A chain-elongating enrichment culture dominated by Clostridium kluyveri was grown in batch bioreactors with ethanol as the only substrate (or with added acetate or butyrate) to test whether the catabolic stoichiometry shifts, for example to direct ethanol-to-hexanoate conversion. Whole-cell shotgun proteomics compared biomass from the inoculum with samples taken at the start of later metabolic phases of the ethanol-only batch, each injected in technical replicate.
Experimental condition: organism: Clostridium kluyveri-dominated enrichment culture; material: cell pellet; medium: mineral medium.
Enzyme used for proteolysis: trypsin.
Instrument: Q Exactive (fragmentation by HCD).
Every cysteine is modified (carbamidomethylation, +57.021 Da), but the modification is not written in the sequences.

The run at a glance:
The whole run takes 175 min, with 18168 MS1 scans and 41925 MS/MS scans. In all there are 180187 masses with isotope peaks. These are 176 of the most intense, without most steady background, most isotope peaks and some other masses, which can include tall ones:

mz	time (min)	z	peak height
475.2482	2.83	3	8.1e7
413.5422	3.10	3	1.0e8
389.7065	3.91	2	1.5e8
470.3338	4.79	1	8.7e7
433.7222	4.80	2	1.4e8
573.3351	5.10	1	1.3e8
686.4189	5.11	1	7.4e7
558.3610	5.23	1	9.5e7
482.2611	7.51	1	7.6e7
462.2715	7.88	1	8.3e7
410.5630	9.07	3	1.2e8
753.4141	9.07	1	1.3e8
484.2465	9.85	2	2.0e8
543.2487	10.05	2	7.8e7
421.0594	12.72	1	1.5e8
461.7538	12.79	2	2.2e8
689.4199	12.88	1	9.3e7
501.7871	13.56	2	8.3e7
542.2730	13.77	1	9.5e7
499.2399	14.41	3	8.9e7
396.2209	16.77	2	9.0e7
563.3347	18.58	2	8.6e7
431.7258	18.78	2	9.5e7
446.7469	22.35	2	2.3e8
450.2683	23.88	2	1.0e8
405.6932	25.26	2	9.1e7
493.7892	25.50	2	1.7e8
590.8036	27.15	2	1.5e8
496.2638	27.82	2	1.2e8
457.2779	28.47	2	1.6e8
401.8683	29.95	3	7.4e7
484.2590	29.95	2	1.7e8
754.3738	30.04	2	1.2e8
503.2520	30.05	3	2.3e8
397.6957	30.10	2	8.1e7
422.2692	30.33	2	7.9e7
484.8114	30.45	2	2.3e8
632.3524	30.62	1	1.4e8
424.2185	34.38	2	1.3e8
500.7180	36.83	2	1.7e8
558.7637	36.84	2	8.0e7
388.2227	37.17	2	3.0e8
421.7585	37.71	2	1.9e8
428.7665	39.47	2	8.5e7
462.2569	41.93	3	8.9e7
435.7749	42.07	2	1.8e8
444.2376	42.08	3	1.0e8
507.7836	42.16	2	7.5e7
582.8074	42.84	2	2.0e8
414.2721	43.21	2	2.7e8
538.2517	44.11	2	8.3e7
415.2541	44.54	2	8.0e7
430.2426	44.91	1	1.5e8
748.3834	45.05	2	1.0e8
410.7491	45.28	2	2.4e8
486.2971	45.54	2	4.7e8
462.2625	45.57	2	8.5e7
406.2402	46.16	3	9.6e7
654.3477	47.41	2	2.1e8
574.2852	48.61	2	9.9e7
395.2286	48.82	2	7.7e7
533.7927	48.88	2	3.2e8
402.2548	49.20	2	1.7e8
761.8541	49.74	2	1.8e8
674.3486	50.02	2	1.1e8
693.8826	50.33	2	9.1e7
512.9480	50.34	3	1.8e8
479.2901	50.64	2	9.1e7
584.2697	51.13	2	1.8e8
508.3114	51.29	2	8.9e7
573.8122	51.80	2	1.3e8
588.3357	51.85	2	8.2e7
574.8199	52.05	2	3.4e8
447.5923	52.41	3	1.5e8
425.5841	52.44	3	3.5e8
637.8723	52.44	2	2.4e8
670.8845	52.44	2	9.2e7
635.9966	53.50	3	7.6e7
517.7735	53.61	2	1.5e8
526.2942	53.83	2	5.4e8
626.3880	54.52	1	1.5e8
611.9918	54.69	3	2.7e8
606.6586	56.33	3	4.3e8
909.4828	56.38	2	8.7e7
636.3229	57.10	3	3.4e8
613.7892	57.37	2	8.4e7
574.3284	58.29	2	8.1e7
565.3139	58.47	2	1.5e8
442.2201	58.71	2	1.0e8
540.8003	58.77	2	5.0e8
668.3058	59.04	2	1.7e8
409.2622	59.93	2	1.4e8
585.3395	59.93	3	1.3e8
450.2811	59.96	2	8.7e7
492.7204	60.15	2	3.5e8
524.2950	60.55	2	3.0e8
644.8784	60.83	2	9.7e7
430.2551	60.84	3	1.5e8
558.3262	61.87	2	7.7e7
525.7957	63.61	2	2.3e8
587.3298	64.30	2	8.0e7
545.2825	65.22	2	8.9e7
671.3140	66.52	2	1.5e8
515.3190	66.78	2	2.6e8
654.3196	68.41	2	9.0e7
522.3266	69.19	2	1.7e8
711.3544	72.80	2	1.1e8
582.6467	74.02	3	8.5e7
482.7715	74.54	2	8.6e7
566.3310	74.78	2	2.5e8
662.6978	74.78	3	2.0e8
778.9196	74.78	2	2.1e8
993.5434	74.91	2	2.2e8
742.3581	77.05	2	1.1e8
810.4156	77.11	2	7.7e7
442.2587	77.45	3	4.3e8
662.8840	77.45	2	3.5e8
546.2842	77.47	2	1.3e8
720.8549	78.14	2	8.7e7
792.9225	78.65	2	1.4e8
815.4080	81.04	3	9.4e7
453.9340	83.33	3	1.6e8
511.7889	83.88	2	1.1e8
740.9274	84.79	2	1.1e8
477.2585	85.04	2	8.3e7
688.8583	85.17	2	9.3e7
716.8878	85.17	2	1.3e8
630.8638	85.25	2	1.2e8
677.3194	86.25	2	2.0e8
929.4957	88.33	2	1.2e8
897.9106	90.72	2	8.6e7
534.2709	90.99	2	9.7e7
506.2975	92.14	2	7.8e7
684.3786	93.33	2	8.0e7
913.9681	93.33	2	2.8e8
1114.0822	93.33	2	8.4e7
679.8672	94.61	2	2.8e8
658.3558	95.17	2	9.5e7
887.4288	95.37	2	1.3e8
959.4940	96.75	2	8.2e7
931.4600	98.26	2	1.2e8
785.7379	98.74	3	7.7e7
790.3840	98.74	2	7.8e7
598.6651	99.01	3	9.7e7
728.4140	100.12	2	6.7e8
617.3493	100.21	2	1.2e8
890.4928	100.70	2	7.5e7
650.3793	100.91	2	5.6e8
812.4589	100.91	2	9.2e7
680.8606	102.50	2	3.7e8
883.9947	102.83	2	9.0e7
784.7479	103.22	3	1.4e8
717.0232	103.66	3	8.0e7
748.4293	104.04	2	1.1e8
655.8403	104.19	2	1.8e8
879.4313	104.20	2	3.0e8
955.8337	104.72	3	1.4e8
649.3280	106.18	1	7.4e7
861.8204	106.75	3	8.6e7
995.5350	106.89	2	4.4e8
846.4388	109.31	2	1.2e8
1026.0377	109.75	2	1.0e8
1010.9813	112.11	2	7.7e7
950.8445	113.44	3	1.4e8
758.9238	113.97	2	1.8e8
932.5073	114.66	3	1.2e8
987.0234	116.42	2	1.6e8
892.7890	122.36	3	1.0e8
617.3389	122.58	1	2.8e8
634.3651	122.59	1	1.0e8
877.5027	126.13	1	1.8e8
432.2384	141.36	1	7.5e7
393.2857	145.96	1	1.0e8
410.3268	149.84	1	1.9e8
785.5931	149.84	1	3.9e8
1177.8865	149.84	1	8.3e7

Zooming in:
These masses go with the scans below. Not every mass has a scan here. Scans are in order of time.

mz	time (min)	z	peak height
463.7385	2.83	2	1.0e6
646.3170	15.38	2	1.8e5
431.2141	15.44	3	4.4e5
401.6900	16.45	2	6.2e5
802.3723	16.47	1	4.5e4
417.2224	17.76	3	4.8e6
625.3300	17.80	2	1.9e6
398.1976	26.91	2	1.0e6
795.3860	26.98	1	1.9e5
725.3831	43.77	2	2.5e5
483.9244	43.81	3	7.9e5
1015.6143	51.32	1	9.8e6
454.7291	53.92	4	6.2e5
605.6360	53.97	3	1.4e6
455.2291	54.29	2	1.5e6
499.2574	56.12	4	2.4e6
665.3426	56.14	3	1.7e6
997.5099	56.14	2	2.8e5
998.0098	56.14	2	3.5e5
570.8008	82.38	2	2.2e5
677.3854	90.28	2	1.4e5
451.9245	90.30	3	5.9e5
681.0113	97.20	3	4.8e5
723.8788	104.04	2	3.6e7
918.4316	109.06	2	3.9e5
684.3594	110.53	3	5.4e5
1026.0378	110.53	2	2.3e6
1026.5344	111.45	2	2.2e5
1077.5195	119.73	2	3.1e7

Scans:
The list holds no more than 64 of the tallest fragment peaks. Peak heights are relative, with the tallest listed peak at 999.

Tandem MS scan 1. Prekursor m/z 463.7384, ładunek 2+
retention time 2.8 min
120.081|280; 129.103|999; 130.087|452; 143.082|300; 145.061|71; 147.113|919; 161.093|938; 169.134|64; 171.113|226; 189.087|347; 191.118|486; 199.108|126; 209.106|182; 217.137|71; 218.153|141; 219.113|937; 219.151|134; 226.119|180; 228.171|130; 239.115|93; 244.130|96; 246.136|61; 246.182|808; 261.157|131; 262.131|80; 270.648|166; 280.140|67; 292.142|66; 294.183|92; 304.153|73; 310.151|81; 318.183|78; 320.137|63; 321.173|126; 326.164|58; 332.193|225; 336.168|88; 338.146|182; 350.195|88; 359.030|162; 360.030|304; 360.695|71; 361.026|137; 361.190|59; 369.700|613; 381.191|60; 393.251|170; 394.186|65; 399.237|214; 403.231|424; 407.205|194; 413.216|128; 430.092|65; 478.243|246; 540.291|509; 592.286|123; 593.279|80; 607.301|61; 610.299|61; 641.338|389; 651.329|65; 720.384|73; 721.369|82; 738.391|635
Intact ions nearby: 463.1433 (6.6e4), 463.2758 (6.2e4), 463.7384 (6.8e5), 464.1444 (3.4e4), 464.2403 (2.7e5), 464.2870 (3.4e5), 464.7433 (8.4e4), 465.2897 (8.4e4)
Annotated peaks: 129.103 (y1-H2O), 130.087 (y1-NH3), 143.082 (AA internal), 147.113 (y1), 161.093 (a2), 171.113 (PT-CO internal), 189.087 (b2), 199.108 (PT internal), 209.106 (HA internal), 239.115 (TH internal), 244.130 (y2-NH3), 261.157 (y2), 270.648 (y5(2+)), 280.140 (HAA internal), 292.142 (THA-H2O internal), 310.151 (THA internal), 321.173 (y6(2+)), 332.193 (y3), 336.168 (PTH internal), 360.695 (y7-H2O(2+)), 361.190 (y7-NH3(2+)), 369.700 (y7(2+)), 381.191 (THAA internal), 394.186 (HAAN internal), 403.231 (y4), 407.205 (PTHA internal), 413.216 (y8(2+)), 478.243 (PTHAA internal), 540.291 (y5), 592.286 (PTHAAN internal), 641.338 (y6), 720.384 (y7-H2O), 721.369 (y7-NH3), 738.391 (y7)
Peptide candidates: {"TSPTHAANK": 0.99}

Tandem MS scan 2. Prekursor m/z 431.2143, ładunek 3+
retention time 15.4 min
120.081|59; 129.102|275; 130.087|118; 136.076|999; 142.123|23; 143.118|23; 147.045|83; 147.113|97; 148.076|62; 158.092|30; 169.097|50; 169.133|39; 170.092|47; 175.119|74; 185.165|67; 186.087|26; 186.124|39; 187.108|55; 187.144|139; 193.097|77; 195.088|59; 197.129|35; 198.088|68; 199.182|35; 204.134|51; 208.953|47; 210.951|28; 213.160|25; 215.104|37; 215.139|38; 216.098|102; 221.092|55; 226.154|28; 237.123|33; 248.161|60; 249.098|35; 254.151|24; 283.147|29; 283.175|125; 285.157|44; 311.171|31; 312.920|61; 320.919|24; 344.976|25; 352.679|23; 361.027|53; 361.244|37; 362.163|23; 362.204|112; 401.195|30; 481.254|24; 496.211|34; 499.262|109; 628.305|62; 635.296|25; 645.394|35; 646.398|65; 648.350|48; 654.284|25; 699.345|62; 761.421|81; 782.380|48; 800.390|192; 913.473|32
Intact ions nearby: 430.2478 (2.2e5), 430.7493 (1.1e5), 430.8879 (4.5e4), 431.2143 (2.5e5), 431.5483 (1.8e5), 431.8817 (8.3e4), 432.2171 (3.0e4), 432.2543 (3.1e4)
Annotated peaks: 129.102 (y1-H2O), 130.087 (y1-NH3), 136.076 (imm Y), 147.113 (y1), 186.124 (y2-H2O), 187.108 (y2-NH3), 187.144 (TI-CO internal), 193.097 (a2), 195.088 (HG internal), 197.129 (TI-H2O internal), 198.088 (GGT-H2O internal), 204.134 (y2), 215.139 (TI internal), 216.098 (GGT internal), 221.092 (b2), 362.204 (y4), 481.254 (y5-H2O), 499.262 (y5), 628.305 (y6), 699.345 (y7), 782.380 (y8-H2O), 800.390 (y8), 913.473 (y9)
Peptide candidates: {"YGGTITAEHGTGK": 0.99}

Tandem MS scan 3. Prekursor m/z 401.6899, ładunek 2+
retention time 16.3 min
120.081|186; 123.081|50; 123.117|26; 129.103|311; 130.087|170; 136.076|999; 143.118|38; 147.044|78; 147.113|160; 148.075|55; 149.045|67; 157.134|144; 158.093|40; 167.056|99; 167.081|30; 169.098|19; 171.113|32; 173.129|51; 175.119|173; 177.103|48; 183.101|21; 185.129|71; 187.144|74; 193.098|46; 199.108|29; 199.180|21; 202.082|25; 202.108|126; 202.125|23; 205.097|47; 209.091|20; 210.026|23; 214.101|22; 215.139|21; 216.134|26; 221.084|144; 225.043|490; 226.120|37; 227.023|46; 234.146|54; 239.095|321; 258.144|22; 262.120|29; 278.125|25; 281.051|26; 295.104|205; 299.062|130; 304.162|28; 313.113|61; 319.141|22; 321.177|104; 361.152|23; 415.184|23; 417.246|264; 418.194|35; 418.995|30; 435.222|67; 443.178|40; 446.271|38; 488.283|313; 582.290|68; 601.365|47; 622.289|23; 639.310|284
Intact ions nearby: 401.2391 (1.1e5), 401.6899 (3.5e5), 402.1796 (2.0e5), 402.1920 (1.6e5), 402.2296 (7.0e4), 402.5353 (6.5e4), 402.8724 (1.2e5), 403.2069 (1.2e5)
Annotated peaks: 120.081 (imm F), 129.103 (y1-H2O), 130.087 (y1-NH3), 136.076 (imm Y), 147.113 (y1), 193.098 (a2), 216.134 (y2-H2O), 234.146 (y2), 319.141 (GFN internal), 321.177 (y3), 418.194 (y4-NH3), 435.222 (y4), 582.290 (y5), 622.289 (y6-NH3), 639.310 (y6)
Peptide candidates: {"YGFNSSK": 0.99}

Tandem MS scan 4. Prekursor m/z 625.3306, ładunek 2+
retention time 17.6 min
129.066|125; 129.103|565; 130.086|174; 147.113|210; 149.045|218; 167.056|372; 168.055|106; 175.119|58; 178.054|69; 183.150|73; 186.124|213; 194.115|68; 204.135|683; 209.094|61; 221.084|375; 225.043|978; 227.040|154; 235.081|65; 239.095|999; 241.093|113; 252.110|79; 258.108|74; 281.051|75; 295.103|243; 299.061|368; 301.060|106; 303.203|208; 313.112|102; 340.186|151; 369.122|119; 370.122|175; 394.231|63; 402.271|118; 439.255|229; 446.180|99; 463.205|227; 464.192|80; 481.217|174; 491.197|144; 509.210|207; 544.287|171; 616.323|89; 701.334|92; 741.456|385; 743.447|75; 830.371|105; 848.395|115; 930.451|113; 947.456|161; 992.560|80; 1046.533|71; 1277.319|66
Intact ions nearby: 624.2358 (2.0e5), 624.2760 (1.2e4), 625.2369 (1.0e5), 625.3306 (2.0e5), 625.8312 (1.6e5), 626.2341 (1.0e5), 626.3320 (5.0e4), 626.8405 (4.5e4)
Annotated peaks: 129.103 (y1-H2O), 130.086 (y1-NH3), 147.113 (y1), 186.124 (y2-H2O), 204.135 (y2), 258.108 (b2), 303.203 (y3), 340.186 (PIE internal), 402.271 (y4), 439.255 (PIEV internal), 481.217 (a4), 491.197 (b4-H2O), 509.210 (b4), 616.323 (precursor-H2O(2+)), 701.334 (b6-H2O), 741.456 (y7), 830.371 (b7-H2O), 848.395 (b7), 947.456 (b8), 992.560 (y9), 1046.533 (b9)
Peptide candidates: {"EQNHPIEVVGK": 0.99}

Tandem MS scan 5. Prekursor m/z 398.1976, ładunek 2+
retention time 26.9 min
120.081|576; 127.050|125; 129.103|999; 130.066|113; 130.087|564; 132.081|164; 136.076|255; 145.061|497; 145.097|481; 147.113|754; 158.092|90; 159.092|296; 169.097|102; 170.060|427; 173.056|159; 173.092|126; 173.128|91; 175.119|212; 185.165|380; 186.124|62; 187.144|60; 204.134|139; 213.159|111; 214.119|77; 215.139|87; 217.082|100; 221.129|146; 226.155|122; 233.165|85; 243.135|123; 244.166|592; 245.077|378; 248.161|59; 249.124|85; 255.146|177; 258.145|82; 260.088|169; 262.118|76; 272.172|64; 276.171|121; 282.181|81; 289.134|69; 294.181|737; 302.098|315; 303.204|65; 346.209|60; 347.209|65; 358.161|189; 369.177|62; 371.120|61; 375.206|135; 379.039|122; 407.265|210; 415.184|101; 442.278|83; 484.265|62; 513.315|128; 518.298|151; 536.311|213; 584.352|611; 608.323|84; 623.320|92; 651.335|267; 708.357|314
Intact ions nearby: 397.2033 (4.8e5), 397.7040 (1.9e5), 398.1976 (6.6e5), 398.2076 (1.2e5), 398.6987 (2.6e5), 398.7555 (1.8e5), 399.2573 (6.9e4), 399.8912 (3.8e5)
Annotated peaks: 120.081 (imm F), 127.050 (b2-H2O), 129.103 (y1-H2O), 130.087 (y1-NH3), 145.061 (b2), 147.113 (y1), 260.088 (b3), 276.171 (y2-H2O), 294.181 (y2), 302.098 (GDE internal), 358.161 (DEL internal), 371.120 (b4-H2O), 407.265 (y3), 415.184 (GDEL internal), 518.298 (y4-H2O), 536.311 (y4), 651.335 (y5), 708.357 (y6)
Peptide candidates: {"SGDELFK": 0.99}

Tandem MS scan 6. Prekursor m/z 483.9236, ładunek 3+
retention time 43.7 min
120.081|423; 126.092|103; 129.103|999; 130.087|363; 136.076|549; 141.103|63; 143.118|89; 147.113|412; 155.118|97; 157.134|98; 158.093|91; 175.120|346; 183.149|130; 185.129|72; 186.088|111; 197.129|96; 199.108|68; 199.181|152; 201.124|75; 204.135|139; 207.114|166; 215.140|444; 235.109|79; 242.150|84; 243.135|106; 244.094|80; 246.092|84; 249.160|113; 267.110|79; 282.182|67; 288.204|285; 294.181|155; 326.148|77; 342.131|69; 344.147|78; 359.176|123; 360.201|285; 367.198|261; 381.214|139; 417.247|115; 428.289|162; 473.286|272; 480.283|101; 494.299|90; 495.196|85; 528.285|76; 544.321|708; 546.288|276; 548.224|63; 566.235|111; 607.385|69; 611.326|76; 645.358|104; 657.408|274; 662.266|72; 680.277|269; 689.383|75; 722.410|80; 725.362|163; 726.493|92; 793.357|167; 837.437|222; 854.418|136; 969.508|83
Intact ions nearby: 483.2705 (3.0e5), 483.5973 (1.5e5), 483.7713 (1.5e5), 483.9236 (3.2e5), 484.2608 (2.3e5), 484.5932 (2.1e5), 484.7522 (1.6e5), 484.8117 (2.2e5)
Annotated peaks: 158.093 (y1-NH3), 175.120 (y1), 242.150 (AIG internal), 267.110 (b2), 360.201 (y3), 473.286 (y4), 495.196 (b4), 544.321 (y5), 548.224 (b5-H2O), 566.235 (b5), 657.408 (y6), 662.266 (b6-H2O), 680.277 (b6), 793.357 (b7)
Peptide candidates: {"EHNNANILAIGQR": 0.99}
Likely also present: KDDILSFK (2+, m/z 483.27): 147.113 (y1), 294.181 (y2), 381.214 (y3), 494.299 (y4), 607.385 (y5), 722.410 (y6), 837.437 (y7)

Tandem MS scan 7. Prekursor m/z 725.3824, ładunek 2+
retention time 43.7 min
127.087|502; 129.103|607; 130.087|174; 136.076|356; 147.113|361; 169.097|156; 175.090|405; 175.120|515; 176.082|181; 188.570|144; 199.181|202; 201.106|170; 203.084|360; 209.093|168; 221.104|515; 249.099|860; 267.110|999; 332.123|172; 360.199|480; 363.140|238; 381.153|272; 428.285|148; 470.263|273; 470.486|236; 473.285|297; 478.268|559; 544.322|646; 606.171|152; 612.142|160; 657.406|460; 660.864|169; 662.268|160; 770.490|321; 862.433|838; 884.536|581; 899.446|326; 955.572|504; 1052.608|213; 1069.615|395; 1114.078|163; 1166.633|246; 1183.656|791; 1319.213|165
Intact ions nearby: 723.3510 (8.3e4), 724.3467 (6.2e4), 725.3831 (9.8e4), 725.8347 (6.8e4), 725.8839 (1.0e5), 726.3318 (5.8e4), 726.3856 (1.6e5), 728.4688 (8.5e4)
Same neutral mass as scan 6, at another charge and at about the same time. The peaks in common include that scan's b2, y1, y3, y4, y5 and y6.
Annotated peaks: 175.120 (y1), 249.099 (b2-H2O), 267.110 (b2), 360.199 (y3), 363.140 (b3-H2O), 381.153 (b3), 473.285 (y4), 544.322 (y5), 657.406 (y6), 660.864 (y12(2+)), 662.268 (b6-H2O), 770.490 (y7), 884.536 (y8), 955.572 (y9), 1069.615 (y10), 1166.633 (y11-NH3), 1183.656 (y11)
Peptide candidates: {"EHNNANILAIGQR": 0.99}

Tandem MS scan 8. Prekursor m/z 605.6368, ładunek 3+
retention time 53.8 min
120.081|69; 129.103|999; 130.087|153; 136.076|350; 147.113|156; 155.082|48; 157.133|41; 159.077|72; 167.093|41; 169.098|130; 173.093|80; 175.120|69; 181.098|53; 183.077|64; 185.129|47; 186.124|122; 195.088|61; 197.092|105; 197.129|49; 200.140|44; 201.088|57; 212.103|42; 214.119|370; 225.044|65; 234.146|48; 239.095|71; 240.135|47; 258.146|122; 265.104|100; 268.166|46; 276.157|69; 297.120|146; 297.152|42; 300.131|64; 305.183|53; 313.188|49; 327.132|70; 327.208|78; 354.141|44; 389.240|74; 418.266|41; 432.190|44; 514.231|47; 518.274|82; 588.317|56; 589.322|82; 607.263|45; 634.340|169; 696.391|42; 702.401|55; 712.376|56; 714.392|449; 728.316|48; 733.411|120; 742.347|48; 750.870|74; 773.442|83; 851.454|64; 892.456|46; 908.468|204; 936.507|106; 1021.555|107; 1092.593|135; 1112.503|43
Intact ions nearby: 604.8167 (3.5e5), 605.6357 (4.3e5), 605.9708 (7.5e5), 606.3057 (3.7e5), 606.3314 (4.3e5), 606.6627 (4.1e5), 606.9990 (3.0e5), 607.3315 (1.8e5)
Annotated peaks: 129.103 (y1-H2O), 130.087 (y1-NH3), 136.076 (imm Y), 147.113 (y1), 159.077 (a2), 258.146 (y2-H2O), 276.157 (y2), 297.152 (b3-H2O), 327.132 (PND internal), 354.141 (DTH internal), 389.240 (y3), 518.274 (y4), 589.322 (y5), 702.401 (y6), 742.347 (b7), 750.870 (y13(2+)), 773.442 (y7), 936.507 (y8)
Peptide candidates: {"DAKPNDTHYALAELEK": 0.99}
Likely also present: VNVNGGAIALGHPVGASGAR (3+, m/z 606.33): 175.120 (y1), 214.119 (b2), 313.188 (b3), 714.392 (y8), 851.454 (y9), 908.468 (y10), 1021.555 (y11), 1092.593 (y12)

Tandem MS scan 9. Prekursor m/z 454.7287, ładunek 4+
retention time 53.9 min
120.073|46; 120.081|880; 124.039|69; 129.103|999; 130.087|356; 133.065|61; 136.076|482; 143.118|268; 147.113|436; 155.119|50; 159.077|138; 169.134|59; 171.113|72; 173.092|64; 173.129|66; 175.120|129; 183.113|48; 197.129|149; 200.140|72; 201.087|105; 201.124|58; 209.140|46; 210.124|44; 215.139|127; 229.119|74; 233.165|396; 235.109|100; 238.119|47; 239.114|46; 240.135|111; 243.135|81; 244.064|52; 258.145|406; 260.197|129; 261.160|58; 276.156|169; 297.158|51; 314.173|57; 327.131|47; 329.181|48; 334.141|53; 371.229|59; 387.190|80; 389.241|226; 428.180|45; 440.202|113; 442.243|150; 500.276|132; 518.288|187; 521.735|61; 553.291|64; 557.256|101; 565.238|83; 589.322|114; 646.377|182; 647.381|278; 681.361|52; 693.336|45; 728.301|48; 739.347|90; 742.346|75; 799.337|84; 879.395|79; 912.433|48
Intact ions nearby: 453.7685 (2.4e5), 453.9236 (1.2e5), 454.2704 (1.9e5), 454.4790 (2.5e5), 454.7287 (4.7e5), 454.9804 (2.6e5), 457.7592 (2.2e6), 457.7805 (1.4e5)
Annotated peaks: 129.103 (y1-H2O), 130.087 (y1-NH3), 136.076 (imm Y), 147.113 (y1), 159.077 (a2), 258.145 (y2-H2O), 276.156 (y2), 297.158 (b3-H2O), 314.173 (LAE internal), 327.131 (PND internal), 371.229 (y3-H2O), 389.241 (y3), 428.180 (PNDT internal), 440.202 (b8(2+)), 500.276 (y4-H2O), 518.288 (y4), 521.735 (b9(2+)), 557.256 (b10(2+)), 565.238 (PNDTH internal), 589.322 (y5), 693.336 (y12-H2O(2+)), 728.301 (PNDTHY internal), 742.346 (b7), 879.395 (b8)
Peptide candidates: {"DAKPNDTHYALAELEK picked at isotope +1": 0.99}

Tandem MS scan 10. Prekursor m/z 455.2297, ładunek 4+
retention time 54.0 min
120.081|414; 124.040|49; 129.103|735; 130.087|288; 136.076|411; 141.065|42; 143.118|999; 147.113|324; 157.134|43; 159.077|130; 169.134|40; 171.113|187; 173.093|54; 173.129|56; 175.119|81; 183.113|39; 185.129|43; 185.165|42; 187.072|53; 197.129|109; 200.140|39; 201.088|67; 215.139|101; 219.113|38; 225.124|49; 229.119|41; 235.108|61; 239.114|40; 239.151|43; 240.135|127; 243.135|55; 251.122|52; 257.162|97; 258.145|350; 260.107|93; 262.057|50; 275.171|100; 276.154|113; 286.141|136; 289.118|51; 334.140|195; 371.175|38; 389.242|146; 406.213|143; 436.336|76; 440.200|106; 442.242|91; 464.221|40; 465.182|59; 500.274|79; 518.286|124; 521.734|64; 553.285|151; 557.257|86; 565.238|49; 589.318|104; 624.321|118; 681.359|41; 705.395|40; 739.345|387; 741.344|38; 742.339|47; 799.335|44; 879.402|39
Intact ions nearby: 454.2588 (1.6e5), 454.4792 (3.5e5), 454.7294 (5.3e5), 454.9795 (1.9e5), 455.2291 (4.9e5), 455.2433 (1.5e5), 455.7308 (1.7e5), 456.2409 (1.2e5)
Annotated peaks: 129.103 (y1-H2O), 130.087 (y1-NH3), 136.076 (imm Y), 147.113 (y1), 159.077 (a2), 187.072 (b2), 258.145 (y2-H2O), 276.154 (y2), 389.242 (y3), 440.200 (b8(2+)), 500.274 (y4-H2O), 518.286 (y4), 521.734 (b9(2+)), 557.257 (b10(2+)), 565.238 (PNDTH internal), 589.318 (y5), 742.339 (b7), 879.402 (b8)
Peptide candidates: {"DAKPNDTHYALAELEK picked at isotope +3": 0.99}

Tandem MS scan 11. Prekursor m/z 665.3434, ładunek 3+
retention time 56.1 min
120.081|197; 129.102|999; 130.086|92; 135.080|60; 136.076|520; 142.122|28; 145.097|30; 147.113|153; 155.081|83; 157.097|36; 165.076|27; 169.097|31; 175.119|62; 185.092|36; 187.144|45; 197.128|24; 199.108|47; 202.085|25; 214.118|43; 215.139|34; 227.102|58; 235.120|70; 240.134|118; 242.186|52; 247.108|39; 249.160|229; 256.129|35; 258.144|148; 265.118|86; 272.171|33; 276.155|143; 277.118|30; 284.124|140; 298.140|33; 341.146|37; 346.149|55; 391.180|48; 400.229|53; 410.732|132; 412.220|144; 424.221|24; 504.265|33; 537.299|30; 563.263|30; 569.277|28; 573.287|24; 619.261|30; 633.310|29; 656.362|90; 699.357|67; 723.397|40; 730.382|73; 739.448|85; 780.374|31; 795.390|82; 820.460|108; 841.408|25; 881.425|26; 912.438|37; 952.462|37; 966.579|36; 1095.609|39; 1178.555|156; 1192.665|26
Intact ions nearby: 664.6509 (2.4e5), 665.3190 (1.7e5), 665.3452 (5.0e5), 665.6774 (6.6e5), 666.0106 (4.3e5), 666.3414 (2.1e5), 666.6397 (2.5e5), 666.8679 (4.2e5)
Annotated peaks: 120.081 (imm F), 129.102 (y1-H2O), 130.086 (y1-NH3), 136.076 (imm Y), 147.113 (y1), 249.160 (a2), 258.144 (y2-H2O), 276.155 (y2), 284.124 (PGE internal), 298.140 (PEA internal), 391.180 (y3), 412.220 (KPGE internal), 504.265 (y4), 633.310 (y5), 780.374 (y6), 795.390 (y14(2+)), 881.425 (y7), 952.462 (y8), 1178.555 (y10)
Peptide candidates: {"YLKPGEKPEATFELDEK": 0.99}

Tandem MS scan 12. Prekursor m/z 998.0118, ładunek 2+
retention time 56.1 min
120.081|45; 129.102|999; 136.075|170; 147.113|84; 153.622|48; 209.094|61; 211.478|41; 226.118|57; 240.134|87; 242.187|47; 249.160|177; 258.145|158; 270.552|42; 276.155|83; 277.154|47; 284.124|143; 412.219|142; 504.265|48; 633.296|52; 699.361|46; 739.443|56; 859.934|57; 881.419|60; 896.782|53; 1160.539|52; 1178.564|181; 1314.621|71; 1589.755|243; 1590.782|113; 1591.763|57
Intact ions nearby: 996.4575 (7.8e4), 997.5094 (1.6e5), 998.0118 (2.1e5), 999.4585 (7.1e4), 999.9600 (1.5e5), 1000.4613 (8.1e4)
Annotated peaks: 120.081 (imm F), 129.102 (y1-H2O), 136.075 (imm Y), 147.113 (y1), 249.160 (a2), 258.145 (y2-H2O), 276.155 (y2), 277.154 (b2), 284.124 (PGE internal), 412.219 (KPGE internal), 504.265 (y4), 859.934 (b15(2+)), 881.419 (y7), 1160.539 (y10-H2O), 1178.564 (y10), 1589.755 (y14)
Peptide candidates: {"YLKPGEKPEATFELDEK picked at isotope +1": 0.90}

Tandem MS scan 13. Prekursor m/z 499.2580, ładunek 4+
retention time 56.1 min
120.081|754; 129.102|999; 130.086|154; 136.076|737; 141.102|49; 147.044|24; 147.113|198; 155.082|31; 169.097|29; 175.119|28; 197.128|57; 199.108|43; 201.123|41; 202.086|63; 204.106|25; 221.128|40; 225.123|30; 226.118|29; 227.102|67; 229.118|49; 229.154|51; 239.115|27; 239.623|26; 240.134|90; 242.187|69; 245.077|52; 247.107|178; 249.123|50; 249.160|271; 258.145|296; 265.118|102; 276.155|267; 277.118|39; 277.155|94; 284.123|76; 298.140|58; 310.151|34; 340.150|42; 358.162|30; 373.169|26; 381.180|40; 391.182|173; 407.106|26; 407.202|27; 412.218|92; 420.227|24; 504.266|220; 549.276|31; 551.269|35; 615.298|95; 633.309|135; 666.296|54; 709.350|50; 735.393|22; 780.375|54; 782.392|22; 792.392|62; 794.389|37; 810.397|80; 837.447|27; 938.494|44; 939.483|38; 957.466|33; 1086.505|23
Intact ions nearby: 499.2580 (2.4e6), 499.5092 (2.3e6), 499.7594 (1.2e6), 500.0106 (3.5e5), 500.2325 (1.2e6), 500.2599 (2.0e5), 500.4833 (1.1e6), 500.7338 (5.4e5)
Same neutral mass as scan 11, at another charge and at about the same time. The peaks in common include scan 11's y1, y2, y3, y4, y5 and y6.
Annotated peaks: 120.081 (imm F), 129.102 (y1-H2O), 130.086 (y1-NH3), 136.076 (imm Y), 147.113 (y1), 155.082 (PG internal), 199.108 (PE-CO internal), 201.123 (LD-CO internal), 221.128 (TF-CO internal), 227.102 (PE internal), 229.118 (LD internal), 242.187 (LK internal), 245.077 (DE internal), 249.123 (TF internal), 249.160 (a2), 258.145 (y2-H2O), 276.155 (y2), 277.118 (FE internal), 277.155 (b2), 284.123 (PGE internal), 298.140 (PEA internal), 340.150 (ELD-H2O internal), 358.162 (ELD internal), 373.169 (y3-H2O), 391.182 (y3), 412.218 (KPGE internal), 504.266 (y4), 615.298 (y5-H2O), 633.309 (y5), 709.350 (y12-H2O(2+)), 780.375 (y6)
Peptide candidates: {"YLKPGEKPEATFELDEK": 0.90}

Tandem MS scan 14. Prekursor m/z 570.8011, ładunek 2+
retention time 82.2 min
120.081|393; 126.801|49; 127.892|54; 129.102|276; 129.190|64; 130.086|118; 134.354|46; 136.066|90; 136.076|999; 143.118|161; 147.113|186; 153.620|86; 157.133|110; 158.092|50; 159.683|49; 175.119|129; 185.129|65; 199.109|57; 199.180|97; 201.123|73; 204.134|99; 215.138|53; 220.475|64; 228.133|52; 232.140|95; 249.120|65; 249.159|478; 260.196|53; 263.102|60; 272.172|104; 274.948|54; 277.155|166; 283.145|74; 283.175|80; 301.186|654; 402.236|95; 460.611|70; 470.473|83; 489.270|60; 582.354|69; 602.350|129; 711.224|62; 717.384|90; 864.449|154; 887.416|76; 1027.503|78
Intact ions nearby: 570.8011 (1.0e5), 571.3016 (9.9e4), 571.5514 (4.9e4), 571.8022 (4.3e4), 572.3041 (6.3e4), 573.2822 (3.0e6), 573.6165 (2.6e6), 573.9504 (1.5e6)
Annotated peaks: 120.081 (imm F), 129.102 (y1-H2O), 130.086 (y1-NH3), 136.076 (imm Y), 147.113 (y1), 199.109 (TP internal), 201.123 (LS internal), 204.134 (y2), 249.159 (a2), 263.102 (FD internal), 277.155 (b2), 283.175 (y3-H2O), 301.186 (y3), 402.236 (y4), 489.270 (y5), 602.350 (y6), 717.384 (y7), 864.449 (y8), 1027.503 (y9)
Peptide candidates: {"LYFDLSTPGK": 0.99}

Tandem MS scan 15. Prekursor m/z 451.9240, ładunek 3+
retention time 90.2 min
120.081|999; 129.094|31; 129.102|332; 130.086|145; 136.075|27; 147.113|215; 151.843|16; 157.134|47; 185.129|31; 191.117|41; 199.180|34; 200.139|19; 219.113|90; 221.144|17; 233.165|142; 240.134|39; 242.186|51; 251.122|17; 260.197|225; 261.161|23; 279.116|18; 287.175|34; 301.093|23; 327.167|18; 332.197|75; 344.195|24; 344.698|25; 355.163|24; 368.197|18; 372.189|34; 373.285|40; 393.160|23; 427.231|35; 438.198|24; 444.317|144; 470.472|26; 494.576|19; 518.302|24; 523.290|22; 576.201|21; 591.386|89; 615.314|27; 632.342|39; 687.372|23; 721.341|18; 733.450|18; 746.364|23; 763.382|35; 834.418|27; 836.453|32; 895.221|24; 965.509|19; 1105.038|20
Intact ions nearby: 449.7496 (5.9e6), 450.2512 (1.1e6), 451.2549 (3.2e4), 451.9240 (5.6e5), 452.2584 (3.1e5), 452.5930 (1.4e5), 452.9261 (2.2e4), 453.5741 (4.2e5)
Annotated peaks: 120.081 (imm F), 129.102 (y1-H2O), 130.086 (y1-NH3), 147.113 (y1), 157.134 (AI-CO internal), 185.129 (AI internal), 191.117 (FA-CO internal), 219.113 (FA internal), 233.165 (a2), 242.186 (y2-H2O), 251.122 (MF-CO internal), 260.197 (y2), 261.161 (b2), 279.116 (MF internal), 332.197 (FAI internal), 372.189 (KEN internal), 373.285 (y3), 393.160 (NMF internal), 444.317 (y4), 518.302 (b4), 591.386 (y5), 615.314 (b5-NH3), 632.342 (b5), 746.364 (b6-NH3), 763.382 (b6), 965.509 (y8)
Peptide candidates: {"FLKENMFAIIK": 0.99}

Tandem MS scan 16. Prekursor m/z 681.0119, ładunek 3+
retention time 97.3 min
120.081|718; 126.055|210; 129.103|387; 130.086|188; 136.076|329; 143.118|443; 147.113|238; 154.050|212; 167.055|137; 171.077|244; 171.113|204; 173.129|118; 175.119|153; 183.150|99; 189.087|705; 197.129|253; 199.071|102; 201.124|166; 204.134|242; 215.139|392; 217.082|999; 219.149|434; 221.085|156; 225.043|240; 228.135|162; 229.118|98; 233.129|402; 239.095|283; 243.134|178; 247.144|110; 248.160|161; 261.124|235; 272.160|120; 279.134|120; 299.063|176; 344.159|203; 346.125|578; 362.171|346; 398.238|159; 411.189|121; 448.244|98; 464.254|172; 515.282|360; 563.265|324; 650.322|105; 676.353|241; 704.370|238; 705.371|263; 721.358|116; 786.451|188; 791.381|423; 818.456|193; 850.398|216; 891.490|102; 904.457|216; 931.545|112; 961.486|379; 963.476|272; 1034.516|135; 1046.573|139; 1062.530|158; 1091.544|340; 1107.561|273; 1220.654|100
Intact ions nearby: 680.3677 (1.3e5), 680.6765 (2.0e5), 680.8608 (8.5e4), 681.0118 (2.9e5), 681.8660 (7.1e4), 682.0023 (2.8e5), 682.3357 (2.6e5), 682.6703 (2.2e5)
Annotated peaks: 120.081 (imm F), 129.103 (y1-H2O), 130.086 (y1-NH3), 136.076 (imm Y), 147.113 (y1), 189.087 (a2), 199.071 (b2-H2O), 204.134 (y2), 217.082 (b2), 344.159 (PYT-H2O internal), 346.125 (b3), 362.171 (PYT internal), 515.282 (y5), 891.490 (y8), 1107.561 (y10), 1220.654 (y11)
Peptide candidates: {"SEELPYTISEFTKPVDGK picked at isotope +1": 0.90}

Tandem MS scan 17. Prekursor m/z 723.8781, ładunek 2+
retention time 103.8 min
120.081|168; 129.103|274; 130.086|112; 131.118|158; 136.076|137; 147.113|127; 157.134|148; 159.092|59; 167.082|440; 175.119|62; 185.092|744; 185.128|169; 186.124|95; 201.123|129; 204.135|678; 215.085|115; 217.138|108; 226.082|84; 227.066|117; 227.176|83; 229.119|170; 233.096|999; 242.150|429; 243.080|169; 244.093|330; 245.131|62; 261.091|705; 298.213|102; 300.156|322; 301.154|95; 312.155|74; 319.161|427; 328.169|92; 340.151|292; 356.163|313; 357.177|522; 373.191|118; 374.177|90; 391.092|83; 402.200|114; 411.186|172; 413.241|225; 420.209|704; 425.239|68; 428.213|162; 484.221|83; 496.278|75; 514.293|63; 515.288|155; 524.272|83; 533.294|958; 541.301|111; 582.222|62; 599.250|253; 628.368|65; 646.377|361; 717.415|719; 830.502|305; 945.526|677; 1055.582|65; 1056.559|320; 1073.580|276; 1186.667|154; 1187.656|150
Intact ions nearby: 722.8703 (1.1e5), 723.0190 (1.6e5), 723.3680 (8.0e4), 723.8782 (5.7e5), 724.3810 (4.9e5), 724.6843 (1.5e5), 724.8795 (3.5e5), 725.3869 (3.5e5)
Annotated peaks: 129.103 (y1-H2O), 130.086 (y1-NH3), 147.113 (y1), 157.134 (IA-CO internal), 185.128 (IA internal), 186.124 (y2-H2O), 201.123 (DI-CO internal), 204.135 (y2), 217.138 (ML-CO internal), 227.176 (IL internal), 229.119 (DI internal), 233.096 (a2), 242.150 (LQ internal), 243.080 (b2-H2O), 244.093 (QD internal), 245.131 (ML internal), 261.091 (b2), 298.213 (IAI internal), 300.156 (DIA internal), 301.154 (y3-H2O), 319.161 (y3), 356.163 (b3-H2O), 357.177 (LQD internal), 373.191 (MLQ internal), 374.177 (b3), 402.200 (y4-H2O), 413.241 (DIAI internal), 420.209 (y4), 428.213 (QDIA internal), 484.221 (b4-H2O), 515.288 (y5-H2O), 533.294 (y5), 599.250 (b5-H2O), 628.368 (y6-H2O), 646.377 (y6), 717.415 (y7), 830.502 (y8), 945.526 (y9), 1055.582 (y10-H2O), 1056.559 (y10-NH3), 1073.580 (y10), 1186.667 (y11)
Peptide candidates: {"EMLQDIAILTDGK": 0.99}

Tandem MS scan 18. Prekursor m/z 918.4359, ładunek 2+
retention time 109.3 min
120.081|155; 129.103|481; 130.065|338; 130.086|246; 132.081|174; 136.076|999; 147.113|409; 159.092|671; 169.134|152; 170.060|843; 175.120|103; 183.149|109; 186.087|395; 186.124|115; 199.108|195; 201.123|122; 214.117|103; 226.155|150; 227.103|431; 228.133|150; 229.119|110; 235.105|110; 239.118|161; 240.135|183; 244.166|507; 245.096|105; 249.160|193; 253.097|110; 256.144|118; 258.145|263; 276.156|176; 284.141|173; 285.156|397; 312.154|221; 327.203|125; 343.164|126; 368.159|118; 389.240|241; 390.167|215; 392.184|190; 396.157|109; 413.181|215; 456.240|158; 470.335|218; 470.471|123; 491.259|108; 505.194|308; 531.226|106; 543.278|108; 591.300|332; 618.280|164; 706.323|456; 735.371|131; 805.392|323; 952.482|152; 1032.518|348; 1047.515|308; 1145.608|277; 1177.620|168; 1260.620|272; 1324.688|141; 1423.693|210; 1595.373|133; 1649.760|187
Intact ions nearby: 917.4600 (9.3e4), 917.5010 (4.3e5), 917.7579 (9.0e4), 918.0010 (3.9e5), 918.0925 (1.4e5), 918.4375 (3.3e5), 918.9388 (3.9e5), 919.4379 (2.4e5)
Annotated peaks: 129.103 (y1-H2O), 130.086 (y1-NH3), 136.076 (imm Y), 147.113 (y1), 159.092 (imm W), 256.144 (a2), 258.145 (y2-H2O), 276.156 (y2), 284.141 (b2), 327.203 (NLV internal), 389.240 (y3), 390.167 (PEY internal), 392.184 (YDL internal), 413.181 (b3), 505.194 (PEYD internal), 591.300 (y5), 618.280 (PEYDL internal), 706.323 (y6), 805.392 (y7), 1032.518 (y9), 1145.608 (y10), 1260.620 (y11), 1423.693 (y12)
Peptide candidates: {"WPEYDLNLVDSDLEK": 0.99}

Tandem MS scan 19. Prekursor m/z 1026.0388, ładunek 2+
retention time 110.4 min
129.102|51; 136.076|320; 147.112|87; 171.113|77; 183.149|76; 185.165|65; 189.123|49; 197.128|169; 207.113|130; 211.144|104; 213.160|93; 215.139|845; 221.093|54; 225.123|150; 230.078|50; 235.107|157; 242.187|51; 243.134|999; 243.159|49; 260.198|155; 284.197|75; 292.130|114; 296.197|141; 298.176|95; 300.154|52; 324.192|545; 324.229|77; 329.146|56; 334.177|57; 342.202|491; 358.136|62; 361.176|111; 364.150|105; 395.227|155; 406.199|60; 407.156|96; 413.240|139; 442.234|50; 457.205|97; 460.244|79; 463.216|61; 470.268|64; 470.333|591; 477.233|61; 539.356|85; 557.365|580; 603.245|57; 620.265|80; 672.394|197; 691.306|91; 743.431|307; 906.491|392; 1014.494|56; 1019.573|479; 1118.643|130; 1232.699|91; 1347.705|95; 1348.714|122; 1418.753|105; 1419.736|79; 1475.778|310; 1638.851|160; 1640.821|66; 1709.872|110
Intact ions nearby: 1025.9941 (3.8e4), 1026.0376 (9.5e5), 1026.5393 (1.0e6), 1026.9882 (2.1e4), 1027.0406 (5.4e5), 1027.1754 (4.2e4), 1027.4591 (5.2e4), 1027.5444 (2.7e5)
Annotated peaks: 129.102 (y1-H2O), 136.076 (imm Y), 147.112 (y1), 171.113 (VA internal), 183.149 (PL-CO internal), 185.165 (LV-CO internal), 207.113 (AY-CO internal), 211.144 (PL internal), 213.160 (LV internal), 215.139 (a2), 221.093 (YG internal), 225.123 (b2-H2O), 230.078 (DN internal), 235.107 (AY internal), 242.187 (y2-H2O), 243.134 (b2), 260.198 (y2), 284.197 (LVA internal), 292.130 (AYG internal), 298.176 (SPL internal), 324.192 (b3-H2O), 324.229 (PLL internal), 329.146 (DNV internal), 334.177 (VAY internal), 342.202 (b3), 358.136 (GADN internal), 395.227 (b4-H2O), 407.156 (YGAD internal), 413.240 (b4), 463.216 (LYAD internal), 470.333 (y4), 539.356 (y5-H2O), 557.365 (y5), 672.394 (y6), 743.431 (y7), 906.491 (y8), 1014.494 (b10-H2O), 1019.573 (y9), 1118.643 (y10), 1232.699 (y11), 1347.705 (y12), 1348.714 (y12 M+1), 1418.753 (y13), 1475.778 (y14), 1638.851 (y15), 1709.872 (y16)
Peptide candidates: {"ELVAYGADNVLYADSPLLK": 0.99}

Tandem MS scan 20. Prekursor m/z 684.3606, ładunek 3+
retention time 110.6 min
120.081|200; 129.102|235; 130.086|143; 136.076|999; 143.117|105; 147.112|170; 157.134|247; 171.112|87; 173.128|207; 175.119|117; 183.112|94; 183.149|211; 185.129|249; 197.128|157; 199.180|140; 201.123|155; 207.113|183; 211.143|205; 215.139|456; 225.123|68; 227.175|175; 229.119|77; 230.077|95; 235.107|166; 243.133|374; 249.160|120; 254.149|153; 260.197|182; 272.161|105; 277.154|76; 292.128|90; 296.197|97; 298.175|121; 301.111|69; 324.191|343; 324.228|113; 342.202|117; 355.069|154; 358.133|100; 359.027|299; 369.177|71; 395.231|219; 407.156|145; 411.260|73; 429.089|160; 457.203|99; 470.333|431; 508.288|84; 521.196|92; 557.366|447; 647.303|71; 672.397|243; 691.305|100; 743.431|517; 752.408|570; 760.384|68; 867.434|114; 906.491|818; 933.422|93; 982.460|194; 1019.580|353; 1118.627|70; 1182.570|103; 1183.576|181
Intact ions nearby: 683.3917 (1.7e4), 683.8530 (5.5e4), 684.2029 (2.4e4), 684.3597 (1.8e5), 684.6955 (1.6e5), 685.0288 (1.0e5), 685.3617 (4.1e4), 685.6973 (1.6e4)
Same neutral mass as scan 19, in a different charge state and at about the same time. The peaks in common include scan 19's y1, y2, y4, y5, y6, y7, y8 and y9.
Annotated peaks: 129.102 (y1-H2O), 130.086 (y1-NH3), 136.076 (imm Y), 143.117 (VA-CO internal), 147.112 (y1), 171.112 (VA internal), 183.149 (PL-CO internal), 199.180 (LL-CO internal), 207.113 (AY-CO internal), 211.143 (PL internal), 215.139 (a2), 225.123 (b2-H2O), 227.175 (LL internal), 230.077 (DN internal), 235.107 (AY internal), 243.133 (b2), 249.160 (LY-CO internal), 260.197 (y2), 277.154 (LY internal), 292.128 (AYG internal), 298.175 (SPL internal), 324.191 (b3-H2O), 324.228 (PLL internal), 342.202 (b3), 358.133 (GADN internal), 395.231 (b4-H2O), 407.156 (YGAD internal), 411.260 (SPLL internal), 470.333 (y4), 557.366 (y5), 672.397 (y6), 743.431 (y7), 906.491 (y8), 933.422 (b9), 1019.580 (y9)
Peptide candidates: {"ELVAYGADNVLYADSPLLK": 0.99}

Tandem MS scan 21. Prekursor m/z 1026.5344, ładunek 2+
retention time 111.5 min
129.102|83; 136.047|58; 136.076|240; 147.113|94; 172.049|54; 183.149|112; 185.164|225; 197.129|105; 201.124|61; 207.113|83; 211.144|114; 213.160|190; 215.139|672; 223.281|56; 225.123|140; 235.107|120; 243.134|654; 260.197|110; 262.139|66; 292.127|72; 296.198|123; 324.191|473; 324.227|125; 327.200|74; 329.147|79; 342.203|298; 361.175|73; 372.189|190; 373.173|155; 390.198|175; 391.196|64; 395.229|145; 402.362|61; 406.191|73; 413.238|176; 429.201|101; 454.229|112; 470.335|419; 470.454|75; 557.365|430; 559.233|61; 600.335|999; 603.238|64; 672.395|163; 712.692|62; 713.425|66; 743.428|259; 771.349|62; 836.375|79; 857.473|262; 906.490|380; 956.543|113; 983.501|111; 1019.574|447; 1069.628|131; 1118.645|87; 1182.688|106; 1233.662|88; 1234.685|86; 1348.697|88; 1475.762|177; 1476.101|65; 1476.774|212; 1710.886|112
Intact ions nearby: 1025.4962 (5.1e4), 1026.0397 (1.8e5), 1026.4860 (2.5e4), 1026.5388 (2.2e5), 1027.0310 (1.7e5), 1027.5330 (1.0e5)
Against scan 19, this peptide measures about 0.99 Da heavier. The peaks in common include that scan's y2, y4, y5, y6, y7, y8, y9 and y10. Shifted by that mass: scan 19's y12 to 1348.697, y14 to 1476.774.
Annotated peaks: 129.102 (y1-H2O), 136.076 (imm Y), 147.113 (y1), 183.149 (PL-CO internal), 185.164 (LV-CO internal), 207.113 (AY-CO internal), 211.144 (PL internal), 213.160 (LV internal), 215.139 (a2), 225.123 (b2-H2O), 235.107 (AY internal), 243.134 (b2), 260.197 (y2), 292.127 (AYG internal), 324.191 (b3-H2O), 324.227 (PLL internal), 342.203 (b3), 391.196 (VAYG internal), 395.229 (b4-H2O), 413.238 (b4), 470.335 (y4), 557.365 (y5), 672.395 (y6), 743.428 (y7), 906.490 (y8), 1019.574 (y9), 1118.645 (y10), 1233.662 (y11), 1348.697 (y12), 1476.774 (y14)
Peptide candidates: {"ELVAYGADN(+0.98)VLYADSPLLK": 0.98}

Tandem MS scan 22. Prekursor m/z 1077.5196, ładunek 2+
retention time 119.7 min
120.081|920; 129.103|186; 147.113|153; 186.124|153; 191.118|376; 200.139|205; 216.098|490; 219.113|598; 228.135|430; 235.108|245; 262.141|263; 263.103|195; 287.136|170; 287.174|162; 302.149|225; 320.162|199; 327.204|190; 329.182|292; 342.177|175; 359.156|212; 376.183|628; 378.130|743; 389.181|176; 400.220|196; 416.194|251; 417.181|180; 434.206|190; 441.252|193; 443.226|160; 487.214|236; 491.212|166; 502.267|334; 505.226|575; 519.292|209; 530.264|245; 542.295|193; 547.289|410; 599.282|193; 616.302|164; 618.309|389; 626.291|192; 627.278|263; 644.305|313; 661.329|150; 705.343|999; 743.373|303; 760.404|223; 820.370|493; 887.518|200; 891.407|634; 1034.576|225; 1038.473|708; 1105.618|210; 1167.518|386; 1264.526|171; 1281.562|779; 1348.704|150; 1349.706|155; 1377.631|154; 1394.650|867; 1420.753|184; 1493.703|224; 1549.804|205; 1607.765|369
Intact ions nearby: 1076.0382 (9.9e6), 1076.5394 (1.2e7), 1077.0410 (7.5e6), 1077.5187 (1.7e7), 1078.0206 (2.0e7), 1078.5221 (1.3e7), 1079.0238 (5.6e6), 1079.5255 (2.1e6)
Annotated peaks: 120.081 (imm F), 129.103 (y1-H2O), 147.113 (y1), 191.118 (a2), 200.139 (NL-CO internal), 216.098 (TN internal), 219.113 (b2), 228.135 (NL internal), 262.141 (y2), 287.136 (ATN internal), 302.149 (b3-H2O), 320.162 (b3), 327.204 (LNV internal), 329.182 (TNL internal), 342.177 (NLN internal), 359.156 (y3-NH3), 376.183 (y3), 400.220 (ATNL internal), 416.194 (b4-H2O), 417.181 (b4-NH3), 434.206 (b4), 443.226 (TNLN internal), 487.214 (y4-H2O), 505.226 (y4), 519.292 (a5), 530.264 (b5-NH3), 547.289 (b5), 618.309 (y5), 644.305 (b6-NH3), 661.329 (b6), 705.343 (y6), 743.373 (b7-NH3), 760.404 (b7), 820.370 (y7), 891.407 (y8), 1038.473 (y9), 1167.518 (y10), 1264.526 (y11-NH3), 1281.562 (y11), 1377.631 (y12-NH3), 1394.650 (y12), 1493.703 (y13), 1607.765 (y14)
Peptide candidates: {"FATNLNVLNEFADSLENDK": 0.99}

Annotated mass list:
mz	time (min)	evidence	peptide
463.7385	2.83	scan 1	TSPTHAANK
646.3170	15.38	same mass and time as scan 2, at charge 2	YGGTITAEHGTGK
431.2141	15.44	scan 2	YGGTITAEHGTGK
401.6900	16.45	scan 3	YGFNSSK
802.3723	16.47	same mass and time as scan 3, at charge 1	YGFNSSK
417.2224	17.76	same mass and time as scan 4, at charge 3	EQNHPIEVVGK
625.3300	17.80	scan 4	EQNHPIEVVGK
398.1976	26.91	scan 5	SGDELFK
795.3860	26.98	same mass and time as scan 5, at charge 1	SGDELFK
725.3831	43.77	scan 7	EHNNANILAIGQR
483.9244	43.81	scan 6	EHNNANILAIGQR
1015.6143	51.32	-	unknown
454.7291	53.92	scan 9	DAKPNDTHYALAELEK picked at isotope +1
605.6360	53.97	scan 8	DAKPNDTHYALAELEK
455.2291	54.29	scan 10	DAKPNDTHYALAELEK picked at isotope +3
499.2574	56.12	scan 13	YLKPGEKPEATFELDEK
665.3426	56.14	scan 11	YLKPGEKPEATFELDEK
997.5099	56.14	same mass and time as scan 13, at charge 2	YLKPGEKPEATFELDEK
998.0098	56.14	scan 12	YLKPGEKPEATFELDEK picked at isotope +1
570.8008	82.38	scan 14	LYFDLSTPGK
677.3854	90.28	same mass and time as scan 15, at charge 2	FLKENMFAIIK
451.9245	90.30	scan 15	FLKENMFAIIK
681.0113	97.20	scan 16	SEELPYTISEFTKPVDGK picked at isotope +1
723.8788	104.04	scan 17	EMLQDIAILTDGK
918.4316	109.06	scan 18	WPEYDLNLVDSDLEK
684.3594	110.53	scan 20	ELVAYGADNVLYADSPLLK
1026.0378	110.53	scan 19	ELVAYGADNVLYADSPLLK
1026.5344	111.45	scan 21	ELVAYGADN(+0.98)VLYADSPLLK
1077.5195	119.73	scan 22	FATNLNVLNEFADSLENDK